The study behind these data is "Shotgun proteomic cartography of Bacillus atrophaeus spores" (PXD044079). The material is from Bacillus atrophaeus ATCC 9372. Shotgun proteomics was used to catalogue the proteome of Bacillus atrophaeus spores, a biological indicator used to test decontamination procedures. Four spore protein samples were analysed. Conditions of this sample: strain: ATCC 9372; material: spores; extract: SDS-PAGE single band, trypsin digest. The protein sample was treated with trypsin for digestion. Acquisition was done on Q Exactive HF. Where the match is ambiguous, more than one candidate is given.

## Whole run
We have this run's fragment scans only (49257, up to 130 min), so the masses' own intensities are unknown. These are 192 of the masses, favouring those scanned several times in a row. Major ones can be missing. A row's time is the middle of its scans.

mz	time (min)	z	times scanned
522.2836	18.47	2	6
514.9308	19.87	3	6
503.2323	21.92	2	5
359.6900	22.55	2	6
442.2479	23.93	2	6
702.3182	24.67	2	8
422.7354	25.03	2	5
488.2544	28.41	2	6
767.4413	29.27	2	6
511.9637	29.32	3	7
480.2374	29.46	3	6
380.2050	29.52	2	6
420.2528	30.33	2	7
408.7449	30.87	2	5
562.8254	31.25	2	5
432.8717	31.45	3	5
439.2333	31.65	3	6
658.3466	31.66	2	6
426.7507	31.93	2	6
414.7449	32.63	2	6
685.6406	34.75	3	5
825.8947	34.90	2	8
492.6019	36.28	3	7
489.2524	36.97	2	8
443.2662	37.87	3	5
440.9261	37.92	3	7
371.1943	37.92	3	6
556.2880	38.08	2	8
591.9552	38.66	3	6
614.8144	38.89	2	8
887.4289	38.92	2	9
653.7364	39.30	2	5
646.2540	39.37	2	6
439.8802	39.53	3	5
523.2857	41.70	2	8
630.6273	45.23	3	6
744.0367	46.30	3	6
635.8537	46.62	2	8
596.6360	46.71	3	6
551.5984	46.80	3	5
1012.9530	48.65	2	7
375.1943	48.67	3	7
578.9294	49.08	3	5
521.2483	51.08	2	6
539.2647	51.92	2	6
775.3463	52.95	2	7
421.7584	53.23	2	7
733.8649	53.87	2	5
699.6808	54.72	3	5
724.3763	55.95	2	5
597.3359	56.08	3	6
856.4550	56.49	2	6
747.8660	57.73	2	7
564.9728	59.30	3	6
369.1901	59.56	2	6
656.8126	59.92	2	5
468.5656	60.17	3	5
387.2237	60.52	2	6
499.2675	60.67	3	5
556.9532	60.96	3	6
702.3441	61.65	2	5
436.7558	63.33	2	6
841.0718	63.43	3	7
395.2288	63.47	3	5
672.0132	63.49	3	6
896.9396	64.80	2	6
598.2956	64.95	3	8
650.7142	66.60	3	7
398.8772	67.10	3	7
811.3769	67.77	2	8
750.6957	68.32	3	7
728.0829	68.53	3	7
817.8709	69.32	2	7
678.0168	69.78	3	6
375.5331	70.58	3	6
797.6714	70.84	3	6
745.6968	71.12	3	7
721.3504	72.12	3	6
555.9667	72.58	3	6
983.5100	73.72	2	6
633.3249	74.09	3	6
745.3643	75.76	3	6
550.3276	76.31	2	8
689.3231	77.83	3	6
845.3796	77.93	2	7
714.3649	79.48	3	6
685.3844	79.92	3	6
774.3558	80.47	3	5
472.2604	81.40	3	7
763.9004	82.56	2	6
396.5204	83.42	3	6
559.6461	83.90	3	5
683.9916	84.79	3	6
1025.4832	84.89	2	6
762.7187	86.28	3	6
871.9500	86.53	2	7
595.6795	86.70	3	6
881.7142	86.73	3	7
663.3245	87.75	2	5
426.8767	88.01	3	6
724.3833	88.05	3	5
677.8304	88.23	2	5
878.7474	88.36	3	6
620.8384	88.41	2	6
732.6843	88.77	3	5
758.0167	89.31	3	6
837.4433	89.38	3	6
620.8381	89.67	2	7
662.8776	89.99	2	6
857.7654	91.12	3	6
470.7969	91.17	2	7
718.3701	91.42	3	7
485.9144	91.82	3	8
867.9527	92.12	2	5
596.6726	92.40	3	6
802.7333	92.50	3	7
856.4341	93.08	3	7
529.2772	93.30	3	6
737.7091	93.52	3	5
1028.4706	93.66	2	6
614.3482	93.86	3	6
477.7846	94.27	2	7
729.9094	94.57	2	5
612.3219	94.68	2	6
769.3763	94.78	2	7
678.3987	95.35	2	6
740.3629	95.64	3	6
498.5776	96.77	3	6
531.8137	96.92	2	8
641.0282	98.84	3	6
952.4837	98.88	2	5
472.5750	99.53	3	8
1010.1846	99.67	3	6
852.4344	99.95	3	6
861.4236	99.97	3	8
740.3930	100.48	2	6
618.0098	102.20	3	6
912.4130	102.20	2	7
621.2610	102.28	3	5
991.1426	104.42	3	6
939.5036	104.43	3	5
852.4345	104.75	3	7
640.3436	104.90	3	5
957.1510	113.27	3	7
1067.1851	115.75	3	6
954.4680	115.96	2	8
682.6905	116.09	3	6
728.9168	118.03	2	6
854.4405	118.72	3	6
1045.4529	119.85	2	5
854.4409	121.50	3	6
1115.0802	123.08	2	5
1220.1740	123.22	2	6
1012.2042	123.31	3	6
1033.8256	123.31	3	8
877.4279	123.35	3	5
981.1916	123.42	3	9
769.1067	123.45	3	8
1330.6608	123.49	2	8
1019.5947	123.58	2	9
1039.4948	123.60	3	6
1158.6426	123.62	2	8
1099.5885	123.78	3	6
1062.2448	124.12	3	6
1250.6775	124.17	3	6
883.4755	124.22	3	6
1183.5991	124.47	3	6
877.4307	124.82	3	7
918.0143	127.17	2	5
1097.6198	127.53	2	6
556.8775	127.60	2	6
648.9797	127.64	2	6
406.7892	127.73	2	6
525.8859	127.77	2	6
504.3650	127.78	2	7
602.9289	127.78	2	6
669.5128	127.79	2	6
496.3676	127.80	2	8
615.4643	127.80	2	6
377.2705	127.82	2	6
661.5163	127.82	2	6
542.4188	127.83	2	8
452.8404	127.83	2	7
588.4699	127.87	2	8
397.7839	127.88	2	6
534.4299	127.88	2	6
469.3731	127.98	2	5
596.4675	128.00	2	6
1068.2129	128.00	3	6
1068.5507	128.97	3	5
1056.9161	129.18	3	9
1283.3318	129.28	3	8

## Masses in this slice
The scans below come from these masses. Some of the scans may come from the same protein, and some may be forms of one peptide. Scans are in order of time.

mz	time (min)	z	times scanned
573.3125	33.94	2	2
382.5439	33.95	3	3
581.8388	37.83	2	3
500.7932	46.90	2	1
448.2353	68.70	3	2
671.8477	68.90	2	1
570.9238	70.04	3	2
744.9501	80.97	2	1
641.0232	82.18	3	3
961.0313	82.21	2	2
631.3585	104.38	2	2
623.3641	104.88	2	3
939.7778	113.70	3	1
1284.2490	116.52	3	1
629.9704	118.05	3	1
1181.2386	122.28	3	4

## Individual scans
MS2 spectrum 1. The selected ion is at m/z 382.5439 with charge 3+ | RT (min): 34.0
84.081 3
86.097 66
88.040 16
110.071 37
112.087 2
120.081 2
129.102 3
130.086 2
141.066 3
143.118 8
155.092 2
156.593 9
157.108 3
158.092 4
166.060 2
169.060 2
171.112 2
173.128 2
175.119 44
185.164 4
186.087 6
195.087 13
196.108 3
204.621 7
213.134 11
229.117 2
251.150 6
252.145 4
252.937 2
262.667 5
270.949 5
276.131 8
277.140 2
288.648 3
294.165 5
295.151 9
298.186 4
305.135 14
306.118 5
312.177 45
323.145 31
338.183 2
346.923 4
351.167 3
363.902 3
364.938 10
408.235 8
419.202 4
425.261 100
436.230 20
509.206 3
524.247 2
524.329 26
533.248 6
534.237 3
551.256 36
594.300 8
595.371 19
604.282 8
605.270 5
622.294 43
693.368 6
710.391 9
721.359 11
Peak identities: 175.12 = y1, 312.18 = y2, 156.59 = y2++, 425.26 = y3, 213.13 = y3++, 524.33 = y4, 262.67 = y4++, 595.37 = y5, 298.19 = y5++, 710.39 = y6, 195.09 = b2, 323.15 = b3, 436.23 = b4, 551.26 = b5, 276.13 = b5++, 622.29 = b6, 721.36 = b7, 157.11 = y1-H2O, 158.09 = y1-NH3, 294.17 = y2-H2O, 408.24 = y3-NH3, 204.62 = y3-NH3++, 693.37 = y6-NH3, 305.14 = b3-H2O, 306.12 = b3-NH3, 419.20 = b4-NH3, 533.25 = b5-H2O, 604.28 = b6-H2O, 605.27 = b6-NH3, 295.15 = a3, 594.30 = a6, 143.12 = internal AV-CO, 171.11 = internal AV, 186.09 = internal GQ, 229.12 = internal LD, 251.15 = internal IH, 86.10 = imm L/I, 88.04 = imm D, 110.07 = imm H, 112.09 = imm R-NH3
Leading candidate: HGQLDAVIHR [very strong]
Protein: Acetyl-coenzyme A carboxylase carboxyl transferase subunit beta (accD, A0ABM5LZR9)

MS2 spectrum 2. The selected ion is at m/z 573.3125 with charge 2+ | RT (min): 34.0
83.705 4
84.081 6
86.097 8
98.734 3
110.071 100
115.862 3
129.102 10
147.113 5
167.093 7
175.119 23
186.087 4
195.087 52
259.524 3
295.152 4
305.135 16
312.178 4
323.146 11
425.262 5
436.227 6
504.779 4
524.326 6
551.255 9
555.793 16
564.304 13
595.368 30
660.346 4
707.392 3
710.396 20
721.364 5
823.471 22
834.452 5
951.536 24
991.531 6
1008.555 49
The same neutral mass as scan 1, in a different charge state and at about the same time. The peaks in common include scan 1's b5, b7, y1, y2, y3, y4, y5 and y6.
Peak identities: 175.12 = y1, 312.18 = y2, 425.26 = y3, 524.33 = y4, 595.37 = y5, 710.40 = y6, 823.47 = y7, 951.54 = y8, 1008.56 = y9, 504.78 = y9++, 195.09 = b2, 323.15 = b3, 436.23 = b4, 551.26 = b5, 721.36 = b7, 834.45 = b8, 991.53 = y9-NH3, 305.14 = b3-H2O, 167.09 = a2, 295.15 = a3, 564.30 = parent-H2O++, 186.09 = internal GQ, 86.10 = imm L/I, 110.07 = imm H
Leading candidate: HGQLDAVIHR [very strong]
Protein: Acetyl-coenzyme A carboxylase carboxyl transferase subunit beta (accD, A0ABM5LZR9)

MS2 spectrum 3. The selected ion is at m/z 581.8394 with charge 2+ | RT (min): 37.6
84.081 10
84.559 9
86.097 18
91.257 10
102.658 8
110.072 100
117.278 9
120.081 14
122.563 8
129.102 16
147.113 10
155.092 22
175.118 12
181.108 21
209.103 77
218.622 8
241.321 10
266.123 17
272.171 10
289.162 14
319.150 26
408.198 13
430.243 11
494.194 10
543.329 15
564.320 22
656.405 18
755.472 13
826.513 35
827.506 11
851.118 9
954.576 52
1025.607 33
Peak identities: 175.12 = y1, 430.24 = y4, 543.33 = y5, 272.17 = y5++, 656.41 = y6, 755.47 = y7, 826.51 = y8, 954.58 = y9, 1025.61 = y10, 209.10 = b2, 408.20 = b4, 319.15 = b3-H2O, 181.11 = a2, 86.10 = imm L/I, 110.07 = imm H
Leading candidate: HAQAVILAPSR [very strong]
Protein: ATP-dependent RNA helicase (BATR1942_01310, A0ABM5LTU3)

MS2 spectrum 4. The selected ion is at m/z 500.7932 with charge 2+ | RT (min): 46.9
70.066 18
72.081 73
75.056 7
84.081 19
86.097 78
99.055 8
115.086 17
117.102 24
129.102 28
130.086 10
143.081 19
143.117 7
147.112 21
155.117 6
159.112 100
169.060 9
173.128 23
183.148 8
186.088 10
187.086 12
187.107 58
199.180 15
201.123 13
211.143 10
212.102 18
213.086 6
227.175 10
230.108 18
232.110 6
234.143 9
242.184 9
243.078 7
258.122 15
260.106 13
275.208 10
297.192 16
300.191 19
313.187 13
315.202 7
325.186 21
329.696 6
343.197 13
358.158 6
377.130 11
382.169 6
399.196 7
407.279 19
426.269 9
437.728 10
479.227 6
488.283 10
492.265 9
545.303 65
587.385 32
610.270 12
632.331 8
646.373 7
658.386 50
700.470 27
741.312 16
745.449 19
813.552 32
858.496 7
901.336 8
Peak identities: 147.11 = y1, 488.28 = y5, 545.30 = y6, 658.39 = y7, 329.70 = y7++, 858.50 = y9, 143.08 = b2, 343.20 = b4, 129.10 = y1-H2O, 130.09 = y1-NH3, 212.10 = b3-H2O, 325.19 = b4-H2O, 115.09 = a2, 315.20 = a4, 186.09 = internal GGA, 72.08 = imm V, 84.08 = imm K-NH3, 86.10 = imm L/I
Leading candidate: AASIIGGANVK [very strong]
Protein: ATP-dependent RNA helicase (BATR1942_01310, A0ABM5LTU3)
Another precursor seems to contribute: SVLLAQIKK (2+, m/z 500.33): 187.11 = b2, 275.21 = y2, 300.19 = b3, 587.39 = y5, 700.47 = y6, 813.55 = y7

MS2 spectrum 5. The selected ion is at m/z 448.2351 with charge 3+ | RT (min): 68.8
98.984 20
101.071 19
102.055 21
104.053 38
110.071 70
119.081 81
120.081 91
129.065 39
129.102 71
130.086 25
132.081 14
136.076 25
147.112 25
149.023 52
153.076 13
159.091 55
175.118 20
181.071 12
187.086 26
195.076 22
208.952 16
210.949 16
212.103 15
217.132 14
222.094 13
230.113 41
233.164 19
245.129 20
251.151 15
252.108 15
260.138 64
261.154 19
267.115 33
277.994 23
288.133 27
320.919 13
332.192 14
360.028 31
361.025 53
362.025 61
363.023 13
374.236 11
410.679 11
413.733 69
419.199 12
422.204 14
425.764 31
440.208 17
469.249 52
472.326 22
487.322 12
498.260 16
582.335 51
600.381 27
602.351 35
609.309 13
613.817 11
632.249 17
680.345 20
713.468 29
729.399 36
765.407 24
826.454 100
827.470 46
Peak identities: 147.11 = y1, 332.19 = y3, 469.25 = y4, 582.34 = y5, 729.40 = y6, 826.45 = y7, 413.73 = y7++, 230.11 = b2, 129.10 = y1-H2O, 130.09 = y1-NH3, 498.26 = y8-NH3++, 212.10 = b2-H2O, 609.31 = internal PFLHN, 680.35 = internal PFLHNA, 101.07 = imm Q, 110.07 = imm H, 120.08 = imm F, 159.09 = imm W
Leading candidate: TQTWPFLHNAK [very strong]
Protein: ATP-dependent RNA helicase (BATR1942_01310, A0ABM5LTU3)

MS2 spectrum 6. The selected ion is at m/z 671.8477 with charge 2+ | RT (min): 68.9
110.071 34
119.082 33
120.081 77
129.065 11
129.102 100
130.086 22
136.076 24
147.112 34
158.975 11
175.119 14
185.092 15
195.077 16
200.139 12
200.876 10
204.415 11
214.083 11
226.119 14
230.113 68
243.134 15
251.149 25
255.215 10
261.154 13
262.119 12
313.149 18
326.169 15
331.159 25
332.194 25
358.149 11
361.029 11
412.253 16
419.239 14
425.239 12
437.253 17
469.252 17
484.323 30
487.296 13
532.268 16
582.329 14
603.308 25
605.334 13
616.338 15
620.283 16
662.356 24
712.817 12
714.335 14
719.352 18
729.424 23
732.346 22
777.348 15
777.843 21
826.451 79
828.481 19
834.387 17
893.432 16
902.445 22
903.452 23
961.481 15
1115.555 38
The same neutral mass as scan 5, in a different charge state and at about the same time. The peaks in common include scan 5's b2, y1, y3, y4, y5 and y7.
Peak identities: 147.11 = y1, 332.19 = y3, 469.25 = y4, 582.33 = y5, 826.45 = y7, 230.11 = b2, 331.16 = b3, 129.10 = y1-H2O, 130.09 = y1-NH3, 200.14 = y2-H2O, 313.15 = b3-H2O, 110.07 = imm H, 120.08 = imm F
Leading candidate: TQTWPFLHNAK [very strong]
Protein: ATP-dependent RNA helicase (BATR1942_01310, A0ABM5LTU3)

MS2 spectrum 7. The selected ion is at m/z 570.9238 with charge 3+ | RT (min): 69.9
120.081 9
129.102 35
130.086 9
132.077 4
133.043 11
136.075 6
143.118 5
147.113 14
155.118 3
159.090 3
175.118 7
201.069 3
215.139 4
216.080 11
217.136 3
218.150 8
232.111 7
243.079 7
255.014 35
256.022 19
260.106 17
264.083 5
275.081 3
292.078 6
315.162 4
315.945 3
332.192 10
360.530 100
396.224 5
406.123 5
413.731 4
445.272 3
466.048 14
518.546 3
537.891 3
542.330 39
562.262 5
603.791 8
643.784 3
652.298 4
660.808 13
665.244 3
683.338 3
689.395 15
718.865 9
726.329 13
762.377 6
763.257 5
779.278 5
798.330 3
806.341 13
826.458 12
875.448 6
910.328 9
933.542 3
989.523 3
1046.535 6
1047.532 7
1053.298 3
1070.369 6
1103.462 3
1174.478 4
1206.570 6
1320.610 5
Peak identities: 147.11 = y1, 218.15 = y2, 332.19 = y3, 445.27 = y4, 542.33 = y5, 689.40 = y6, 826.46 = y7, 413.73 = y7++, 989.52 = y8, 1046.54 = y9, 1206.57 = y10, 603.79 = y10++, 1320.61 = y11, 660.81 = y11++, 726.33 = y12++, 806.34 = y13++, 260.11 = b2, 129.10 = y1-H2O, 130.09 = y1-NH3, 315.16 = y3-NH3, 652.30 = y11-NH3++, 232.11 = a2, 396.22 = internal PLNA, 406.12 = internal C(+57.02)MN, 120.08 = imm F, 133.04 = imm C(cam), 136.08 = imm Y, 1047.53 = y9 isotope
Leading candidate: VC(+57.02)MNC(+57.02)GYHFPLNAK [very strong]
Protein: Acetyl-coenzyme A carboxylase carboxyl transferase subunit beta (accD, A0ABM5LZR9)

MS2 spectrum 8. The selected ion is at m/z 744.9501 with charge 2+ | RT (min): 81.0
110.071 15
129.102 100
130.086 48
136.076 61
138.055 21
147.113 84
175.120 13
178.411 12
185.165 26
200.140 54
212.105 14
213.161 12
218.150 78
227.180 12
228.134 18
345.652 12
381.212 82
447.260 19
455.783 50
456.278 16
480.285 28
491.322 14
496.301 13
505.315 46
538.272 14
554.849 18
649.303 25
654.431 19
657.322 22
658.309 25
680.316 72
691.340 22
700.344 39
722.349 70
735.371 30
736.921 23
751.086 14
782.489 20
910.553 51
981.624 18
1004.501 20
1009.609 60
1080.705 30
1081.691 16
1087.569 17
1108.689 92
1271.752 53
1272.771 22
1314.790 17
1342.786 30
Peak identities: 147.11 = y1, 218.15 = y2, 381.21 = y3, 480.29 = y4, 654.43 = b6, 782.49 = b7, 910.55 = b8, 455.78 = b8++, 1009.61 = b9, 505.32 = b9++, 1108.69 = b10, 554.85 = b10++, 1271.75 = b11, 1342.79 = b12, 129.10 = y1-H2O, 130.09 = y1-NH3, 200.14 = y2-H2O, 1314.79 = y12-H2O, 447.26 = b8-NH3++, 496.30 = b9-H2O++, 981.62 = a9, 228.13 = internal QV, 136.08 = imm Y
Leading candidate: RLGLTLQQVVYAK [very strong]
Protein: ATP-dependent RNA helicase (BATR1942_01310, A0ABM5LTU3)

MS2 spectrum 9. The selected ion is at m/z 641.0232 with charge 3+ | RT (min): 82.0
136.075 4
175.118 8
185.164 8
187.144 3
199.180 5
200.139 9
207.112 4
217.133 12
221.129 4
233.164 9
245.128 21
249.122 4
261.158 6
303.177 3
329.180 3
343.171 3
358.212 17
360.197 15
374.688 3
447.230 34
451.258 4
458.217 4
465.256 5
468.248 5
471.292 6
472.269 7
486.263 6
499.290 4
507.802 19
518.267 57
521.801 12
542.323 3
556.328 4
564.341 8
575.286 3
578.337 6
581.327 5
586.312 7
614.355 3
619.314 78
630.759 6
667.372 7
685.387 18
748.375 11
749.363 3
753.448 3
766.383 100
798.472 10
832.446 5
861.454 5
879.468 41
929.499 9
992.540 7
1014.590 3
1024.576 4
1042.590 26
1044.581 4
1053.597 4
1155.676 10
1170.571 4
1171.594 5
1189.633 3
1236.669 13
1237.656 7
Peak identities: 175.12 = y1, 303.18 = y3, 360.20 = y4, 447.23 = y5, 518.27 = y6, 619.31 = y7, 766.38 = y8, 879.47 = y9, 992.54 = y10, 1236.67 = y12, 861.45 = y16++, 200.14 = b2, 329.18 = b3, 458.22 = b4, 586.31 = b5, 685.39 = b6, 929.50 = b8, 465.26 = b8++, 1042.59 = b9, 521.80 = b9++, 1155.68 = b10, 578.34 = b10++, 343.17 = y4-NH3, 748.38 = y8-H2O, 749.36 = y8-NH3, 374.69 = y8-H2O++, 667.37 = b6-H2O, 1024.58 = b9-H2O, 1014.59 = a9, 217.13 = internal PF-CO, 221.13 = internal FT-CO, 233.16 = internal FI-CO, 245.13 = internal PF, 249.12 = internal FT, 261.16 = internal FI, 358.21 = internal PFI, 471.29 = internal PFII
Leading candidate: AKEEKVPFIIFTASGGAR [very strong]
Protein: Acetyl-coenzyme A carboxylase carboxyl transferase subunit beta (accD, A0ABM5LZR9)

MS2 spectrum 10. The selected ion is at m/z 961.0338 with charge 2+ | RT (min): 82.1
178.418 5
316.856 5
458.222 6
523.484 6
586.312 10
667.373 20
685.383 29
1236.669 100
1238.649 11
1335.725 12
The same neutral mass as scan 9, at another charge and at about the same time. Shared peaks include scan 9's b4, b5, b6 and y12.
Peak identities: 1236.67 = y12, 1335.73 = y13, 458.22 = b4, 586.31 = b5, 685.38 = b6, 667.37 = b6-H2O
Leading candidate: AKEEKVPFIIFTASGGAR [weak]
Protein: Acetyl-coenzyme A carboxylase carboxyl transferase subunit beta (accD, A0ABM5LZR9), if the peptide is right

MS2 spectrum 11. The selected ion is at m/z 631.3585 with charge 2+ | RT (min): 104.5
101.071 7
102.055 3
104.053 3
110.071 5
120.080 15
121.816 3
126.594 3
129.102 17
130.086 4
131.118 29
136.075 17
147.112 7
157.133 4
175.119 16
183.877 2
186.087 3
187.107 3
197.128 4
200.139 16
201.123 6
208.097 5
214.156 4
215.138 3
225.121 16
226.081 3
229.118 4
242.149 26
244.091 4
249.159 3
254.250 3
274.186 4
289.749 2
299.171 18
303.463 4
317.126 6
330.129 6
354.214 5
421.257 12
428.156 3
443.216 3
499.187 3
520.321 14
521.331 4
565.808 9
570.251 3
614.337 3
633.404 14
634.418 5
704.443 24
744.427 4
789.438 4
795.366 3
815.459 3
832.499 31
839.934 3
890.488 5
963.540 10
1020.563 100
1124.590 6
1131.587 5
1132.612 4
Peak identities: 175.12 = y1, 274.19 = y2, 421.26 = y3, 520.32 = y4, 633.40 = y5, 704.44 = y6, 832.50 = y7, 963.54 = y8, 1020.56 = y9, 242.15 = b2, 299.17 = b3, 1131.59 = y10-NH3, 225.12 = b2-NH3, 214.16 = a2, 186.09 = internal QG, 317.13 = internal QGM, 101.07 = imm Q, 104.05 = imm M, 120.08 = imm F
Leading candidate: LQGMQALVFVR [very strong]
Protein: ATP-dependent RNA helicase (BATR1942_01310, A0ABM5LTU3)

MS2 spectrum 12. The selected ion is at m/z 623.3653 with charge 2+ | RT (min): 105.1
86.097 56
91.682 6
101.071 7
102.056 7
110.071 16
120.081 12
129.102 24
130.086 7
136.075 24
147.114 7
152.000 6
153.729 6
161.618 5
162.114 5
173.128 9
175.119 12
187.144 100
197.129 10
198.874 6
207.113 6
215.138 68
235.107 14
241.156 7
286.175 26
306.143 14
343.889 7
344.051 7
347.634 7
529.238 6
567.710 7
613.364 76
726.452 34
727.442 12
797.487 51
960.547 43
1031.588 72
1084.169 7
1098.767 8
Peak identities: 175.12 = y1, 613.36 = y5, 726.45 = y6, 797.49 = y7, 960.55 = y8, 1031.59 = y9, 215.14 = b2, 286.18 = b3, 197.13 = b2-H2O, 187.14 = a2, 207.11 = internal AY-CO, 235.11 = internal AY, 306.14 = internal AYA, 86.10 = imm L/I, 102.06 = imm E, 136.08 = imm Y
Leading candidate: TLAYALPVLER [very strong]
Protein: ATP-dependent RNA helicase (BATR1942_01310, A0ABM5LTU3)

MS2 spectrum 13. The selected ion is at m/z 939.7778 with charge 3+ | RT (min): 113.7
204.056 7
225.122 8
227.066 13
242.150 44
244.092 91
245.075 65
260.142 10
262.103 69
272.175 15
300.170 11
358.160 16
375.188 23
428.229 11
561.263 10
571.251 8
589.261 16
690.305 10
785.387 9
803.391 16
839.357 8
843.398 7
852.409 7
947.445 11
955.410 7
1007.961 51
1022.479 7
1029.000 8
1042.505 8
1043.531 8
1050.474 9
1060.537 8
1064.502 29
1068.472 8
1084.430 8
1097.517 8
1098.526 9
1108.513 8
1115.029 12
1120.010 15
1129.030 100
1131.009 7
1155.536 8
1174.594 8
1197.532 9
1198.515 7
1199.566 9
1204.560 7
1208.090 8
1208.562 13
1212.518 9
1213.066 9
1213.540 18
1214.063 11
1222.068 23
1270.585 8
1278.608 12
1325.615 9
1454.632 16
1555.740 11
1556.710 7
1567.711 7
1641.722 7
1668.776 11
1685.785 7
Peak identities: 262.10 = y2, 375.19 = y3, 561.26 = y4, 1115.03 = y20++, 589.26 = b5, 690.31 = b6, 803.39 = b7, 947.45 = b9, 1060.54 = b10, 1555.74 = b14, 1007.96 = b19++, 1064.50 = b20++, 1129.03 = b21++, 1222.07 = b22++, 1278.61 = b23++, 244.09 = y2-H2O, 245.08 = y2-NH3, 358.16 = y3-NH3, 571.25 = b5-H2O, 785.39 = b7-H2O, 843.40 = b8-NH3, 1042.51 = b10-H2O, 1120.01 = b21-H2O++, 1213.07 = b22-H2O++, 1213.54 = b22-NH3++, 242.15 = internal LQ, 260.14 = internal MK, 272.18 = internal WL-CO, 300.17 = internal WL, 428.23 = internal WLQ
Leading candidate: AEMKETLGSLLNMHETGGDIEWLQD [strong]
Protein: Acetyl-coenzyme A carboxylase carboxyl transferase subunit beta (accD, A0ABM5LZR9)

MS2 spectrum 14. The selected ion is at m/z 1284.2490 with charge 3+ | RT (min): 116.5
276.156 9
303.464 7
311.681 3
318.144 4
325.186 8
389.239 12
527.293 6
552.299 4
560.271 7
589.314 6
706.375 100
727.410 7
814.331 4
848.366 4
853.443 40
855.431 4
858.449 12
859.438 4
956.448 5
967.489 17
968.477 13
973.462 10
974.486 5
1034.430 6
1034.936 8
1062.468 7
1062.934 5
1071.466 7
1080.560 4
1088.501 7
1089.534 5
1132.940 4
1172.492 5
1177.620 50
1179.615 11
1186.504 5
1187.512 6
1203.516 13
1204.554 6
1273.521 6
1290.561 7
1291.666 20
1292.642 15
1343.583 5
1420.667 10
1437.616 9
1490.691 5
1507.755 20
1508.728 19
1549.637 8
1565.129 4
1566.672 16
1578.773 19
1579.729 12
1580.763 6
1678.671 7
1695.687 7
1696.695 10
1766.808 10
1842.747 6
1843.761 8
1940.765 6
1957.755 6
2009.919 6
Peak identities: 276.16 = y2, 389.24 = y3, 552.30 = y4, 706.38 = y6, 853.44 = y7, 967.49 = y8, 1080.56 = y9, 1177.62 = y10, 589.31 = y10++, 1291.67 = y11, 1507.76 = y13, 1578.77 = y14, 1766.81 = y16, 527.29 = b4, 727.41 = b6, 858.45 = b7, 973.46 = b8, 1088.50 = b9, 1203.52 = b10, 1290.56 = b11, 1437.62 = b12, 1566.67 = b13, 1695.69 = b14, 848.37 = b14++, 1071.47 = b18++, 1172.49 = b20++, 1490.69 = y13-NH3, 956.45 = b8-NH3, 1186.50 = b10-NH3, 1273.52 = b11-NH3, 1549.64 = b13-NH3, 1678.67 = b14-NH3, 1034.43 = b17-NH3++, 1062.47 = b18-H2O++, 1062.93 = b18-NH3++, 318.14 = internal PGY, 325.19 = internal NPL, 560.27 = internal PGYLE, 1034.94 = b17-NH3++ isotope, 1187.51 = b10-NH3 isotope, 1696.70 = b14 isotope
Leading candidate: QRIESLMDDDSFEEFNQGMASENPLNFPGYLEK [very strong]
Protein: Acetyl-coenzyme A carboxylase carboxyl transferase subunit beta (accD, A0ABM5LZR9)

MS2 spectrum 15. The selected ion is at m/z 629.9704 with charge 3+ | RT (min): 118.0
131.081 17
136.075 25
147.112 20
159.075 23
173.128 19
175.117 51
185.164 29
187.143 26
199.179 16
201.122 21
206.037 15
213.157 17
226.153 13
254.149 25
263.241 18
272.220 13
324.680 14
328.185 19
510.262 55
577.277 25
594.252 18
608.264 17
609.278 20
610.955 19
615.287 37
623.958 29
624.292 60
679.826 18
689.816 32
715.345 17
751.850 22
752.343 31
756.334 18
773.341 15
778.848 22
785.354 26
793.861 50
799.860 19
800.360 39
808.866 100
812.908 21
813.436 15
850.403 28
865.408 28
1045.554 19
Peak identities: 175.12 = y1, 510.26 = y4, 679.83 = y12++, 751.85 = y14++, 808.87 = y15++, 865.41 = y16++, 577.28 = y16+++, 610.96 = y17+++, 159.08 = b2, 799.86 = y15-H2O++, 800.36 = y15-NH3++, 254.15 = b3-H2O, 131.08 = a2, 623.96 = parent-H2O+++, 624.29 = parent-NH3+++, 185.16 = internal VI-CO, 213.16 = internal VI
Leading candidate: GTINGSPVIAAIMDSTFR with a calcium ion in place of two protons (+37.947 Da) (unlocalised) [weak]
Protein: Acetyl-coenzyme A carboxylase carboxyl transferase subunit beta (accD, A0ABM5LZR9), if the peptide is right

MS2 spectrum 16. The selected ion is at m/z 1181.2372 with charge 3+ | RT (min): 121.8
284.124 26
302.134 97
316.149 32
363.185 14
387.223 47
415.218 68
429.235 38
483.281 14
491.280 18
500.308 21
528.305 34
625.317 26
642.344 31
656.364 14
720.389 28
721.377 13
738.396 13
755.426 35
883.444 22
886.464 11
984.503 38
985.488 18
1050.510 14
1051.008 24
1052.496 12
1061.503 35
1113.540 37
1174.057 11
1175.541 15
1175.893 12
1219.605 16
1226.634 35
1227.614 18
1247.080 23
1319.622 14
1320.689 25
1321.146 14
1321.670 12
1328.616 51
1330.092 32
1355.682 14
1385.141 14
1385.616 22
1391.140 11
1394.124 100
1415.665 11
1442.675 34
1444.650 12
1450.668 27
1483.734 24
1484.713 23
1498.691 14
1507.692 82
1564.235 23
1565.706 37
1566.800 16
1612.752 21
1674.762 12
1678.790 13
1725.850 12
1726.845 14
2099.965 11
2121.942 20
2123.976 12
Peak identities: none
Leading candidate: not identified

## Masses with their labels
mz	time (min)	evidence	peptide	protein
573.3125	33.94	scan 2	HGQLDAVIHR	accD
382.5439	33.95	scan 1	HGQLDAVIHR	accD
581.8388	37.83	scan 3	HAQAVILAPSR	ATP-dependent RNA helicase (A0ABM5LTU3)
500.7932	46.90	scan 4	AASIIGGANVK	ATP-dependent RNA helicase (A0ABM5LTU3)
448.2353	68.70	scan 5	TQTWPFLHNAK	ATP-dependent RNA helicase (A0ABM5LTU3)
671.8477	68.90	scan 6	TQTWPFLHNAK	ATP-dependent RNA helicase (A0ABM5LTU3)
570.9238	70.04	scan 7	VC(+57.02)MNC(+57.02)GYHFPLNAK	accD
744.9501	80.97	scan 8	RLGLTLQQVVYAK	ATP-dependent RNA helicase (A0ABM5LTU3)
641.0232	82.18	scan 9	AKEEKVPFIIFTASGGAR	accD
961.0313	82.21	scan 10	AKEEKVPFIIFTASGGAR (uncertain)	accD, if the peptide is right
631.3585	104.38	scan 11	LQGMQALVFVR	ATP-dependent RNA helicase (A0ABM5LTU3)
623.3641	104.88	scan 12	TLAYALPVLER	ATP-dependent RNA helicase (A0ABM5LTU3)
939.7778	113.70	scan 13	AEMKETLGSLLNMHETGGDIEWLQD	accD
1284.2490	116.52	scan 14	QRIESLMDDDSFEEFNQGMASENPLNFPGYLEK	accD
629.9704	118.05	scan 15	GTINGSPVIAAIMDSTFR + a calcium ion in place of two protons (+37.947 Da) (site open) (only a guess)	accD, if the peptide is right
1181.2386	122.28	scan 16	unlabelled	-

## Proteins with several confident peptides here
- Scans 1, 2, 7, 9, 13 and 14: 5 peptides of Acetyl-coenzyme A carboxylase carboxyl transferase subunit beta (accD, A0ABM5LZR9). These scans cover residues 50-96, 151-168 and 256-290 of its 290 residues. Scans 10 and 15 may belong here too.
- Scans 3, 4, 5, 6, 8, 11 and 12: 6 peptides of ATP-dependent RNA helicase (BATR1942_01310, A0ABM5LTU3). These scans cover residues 2-12, 55-65, 72-82, 103-113, 239-249 and 358-370 of its 376 residues.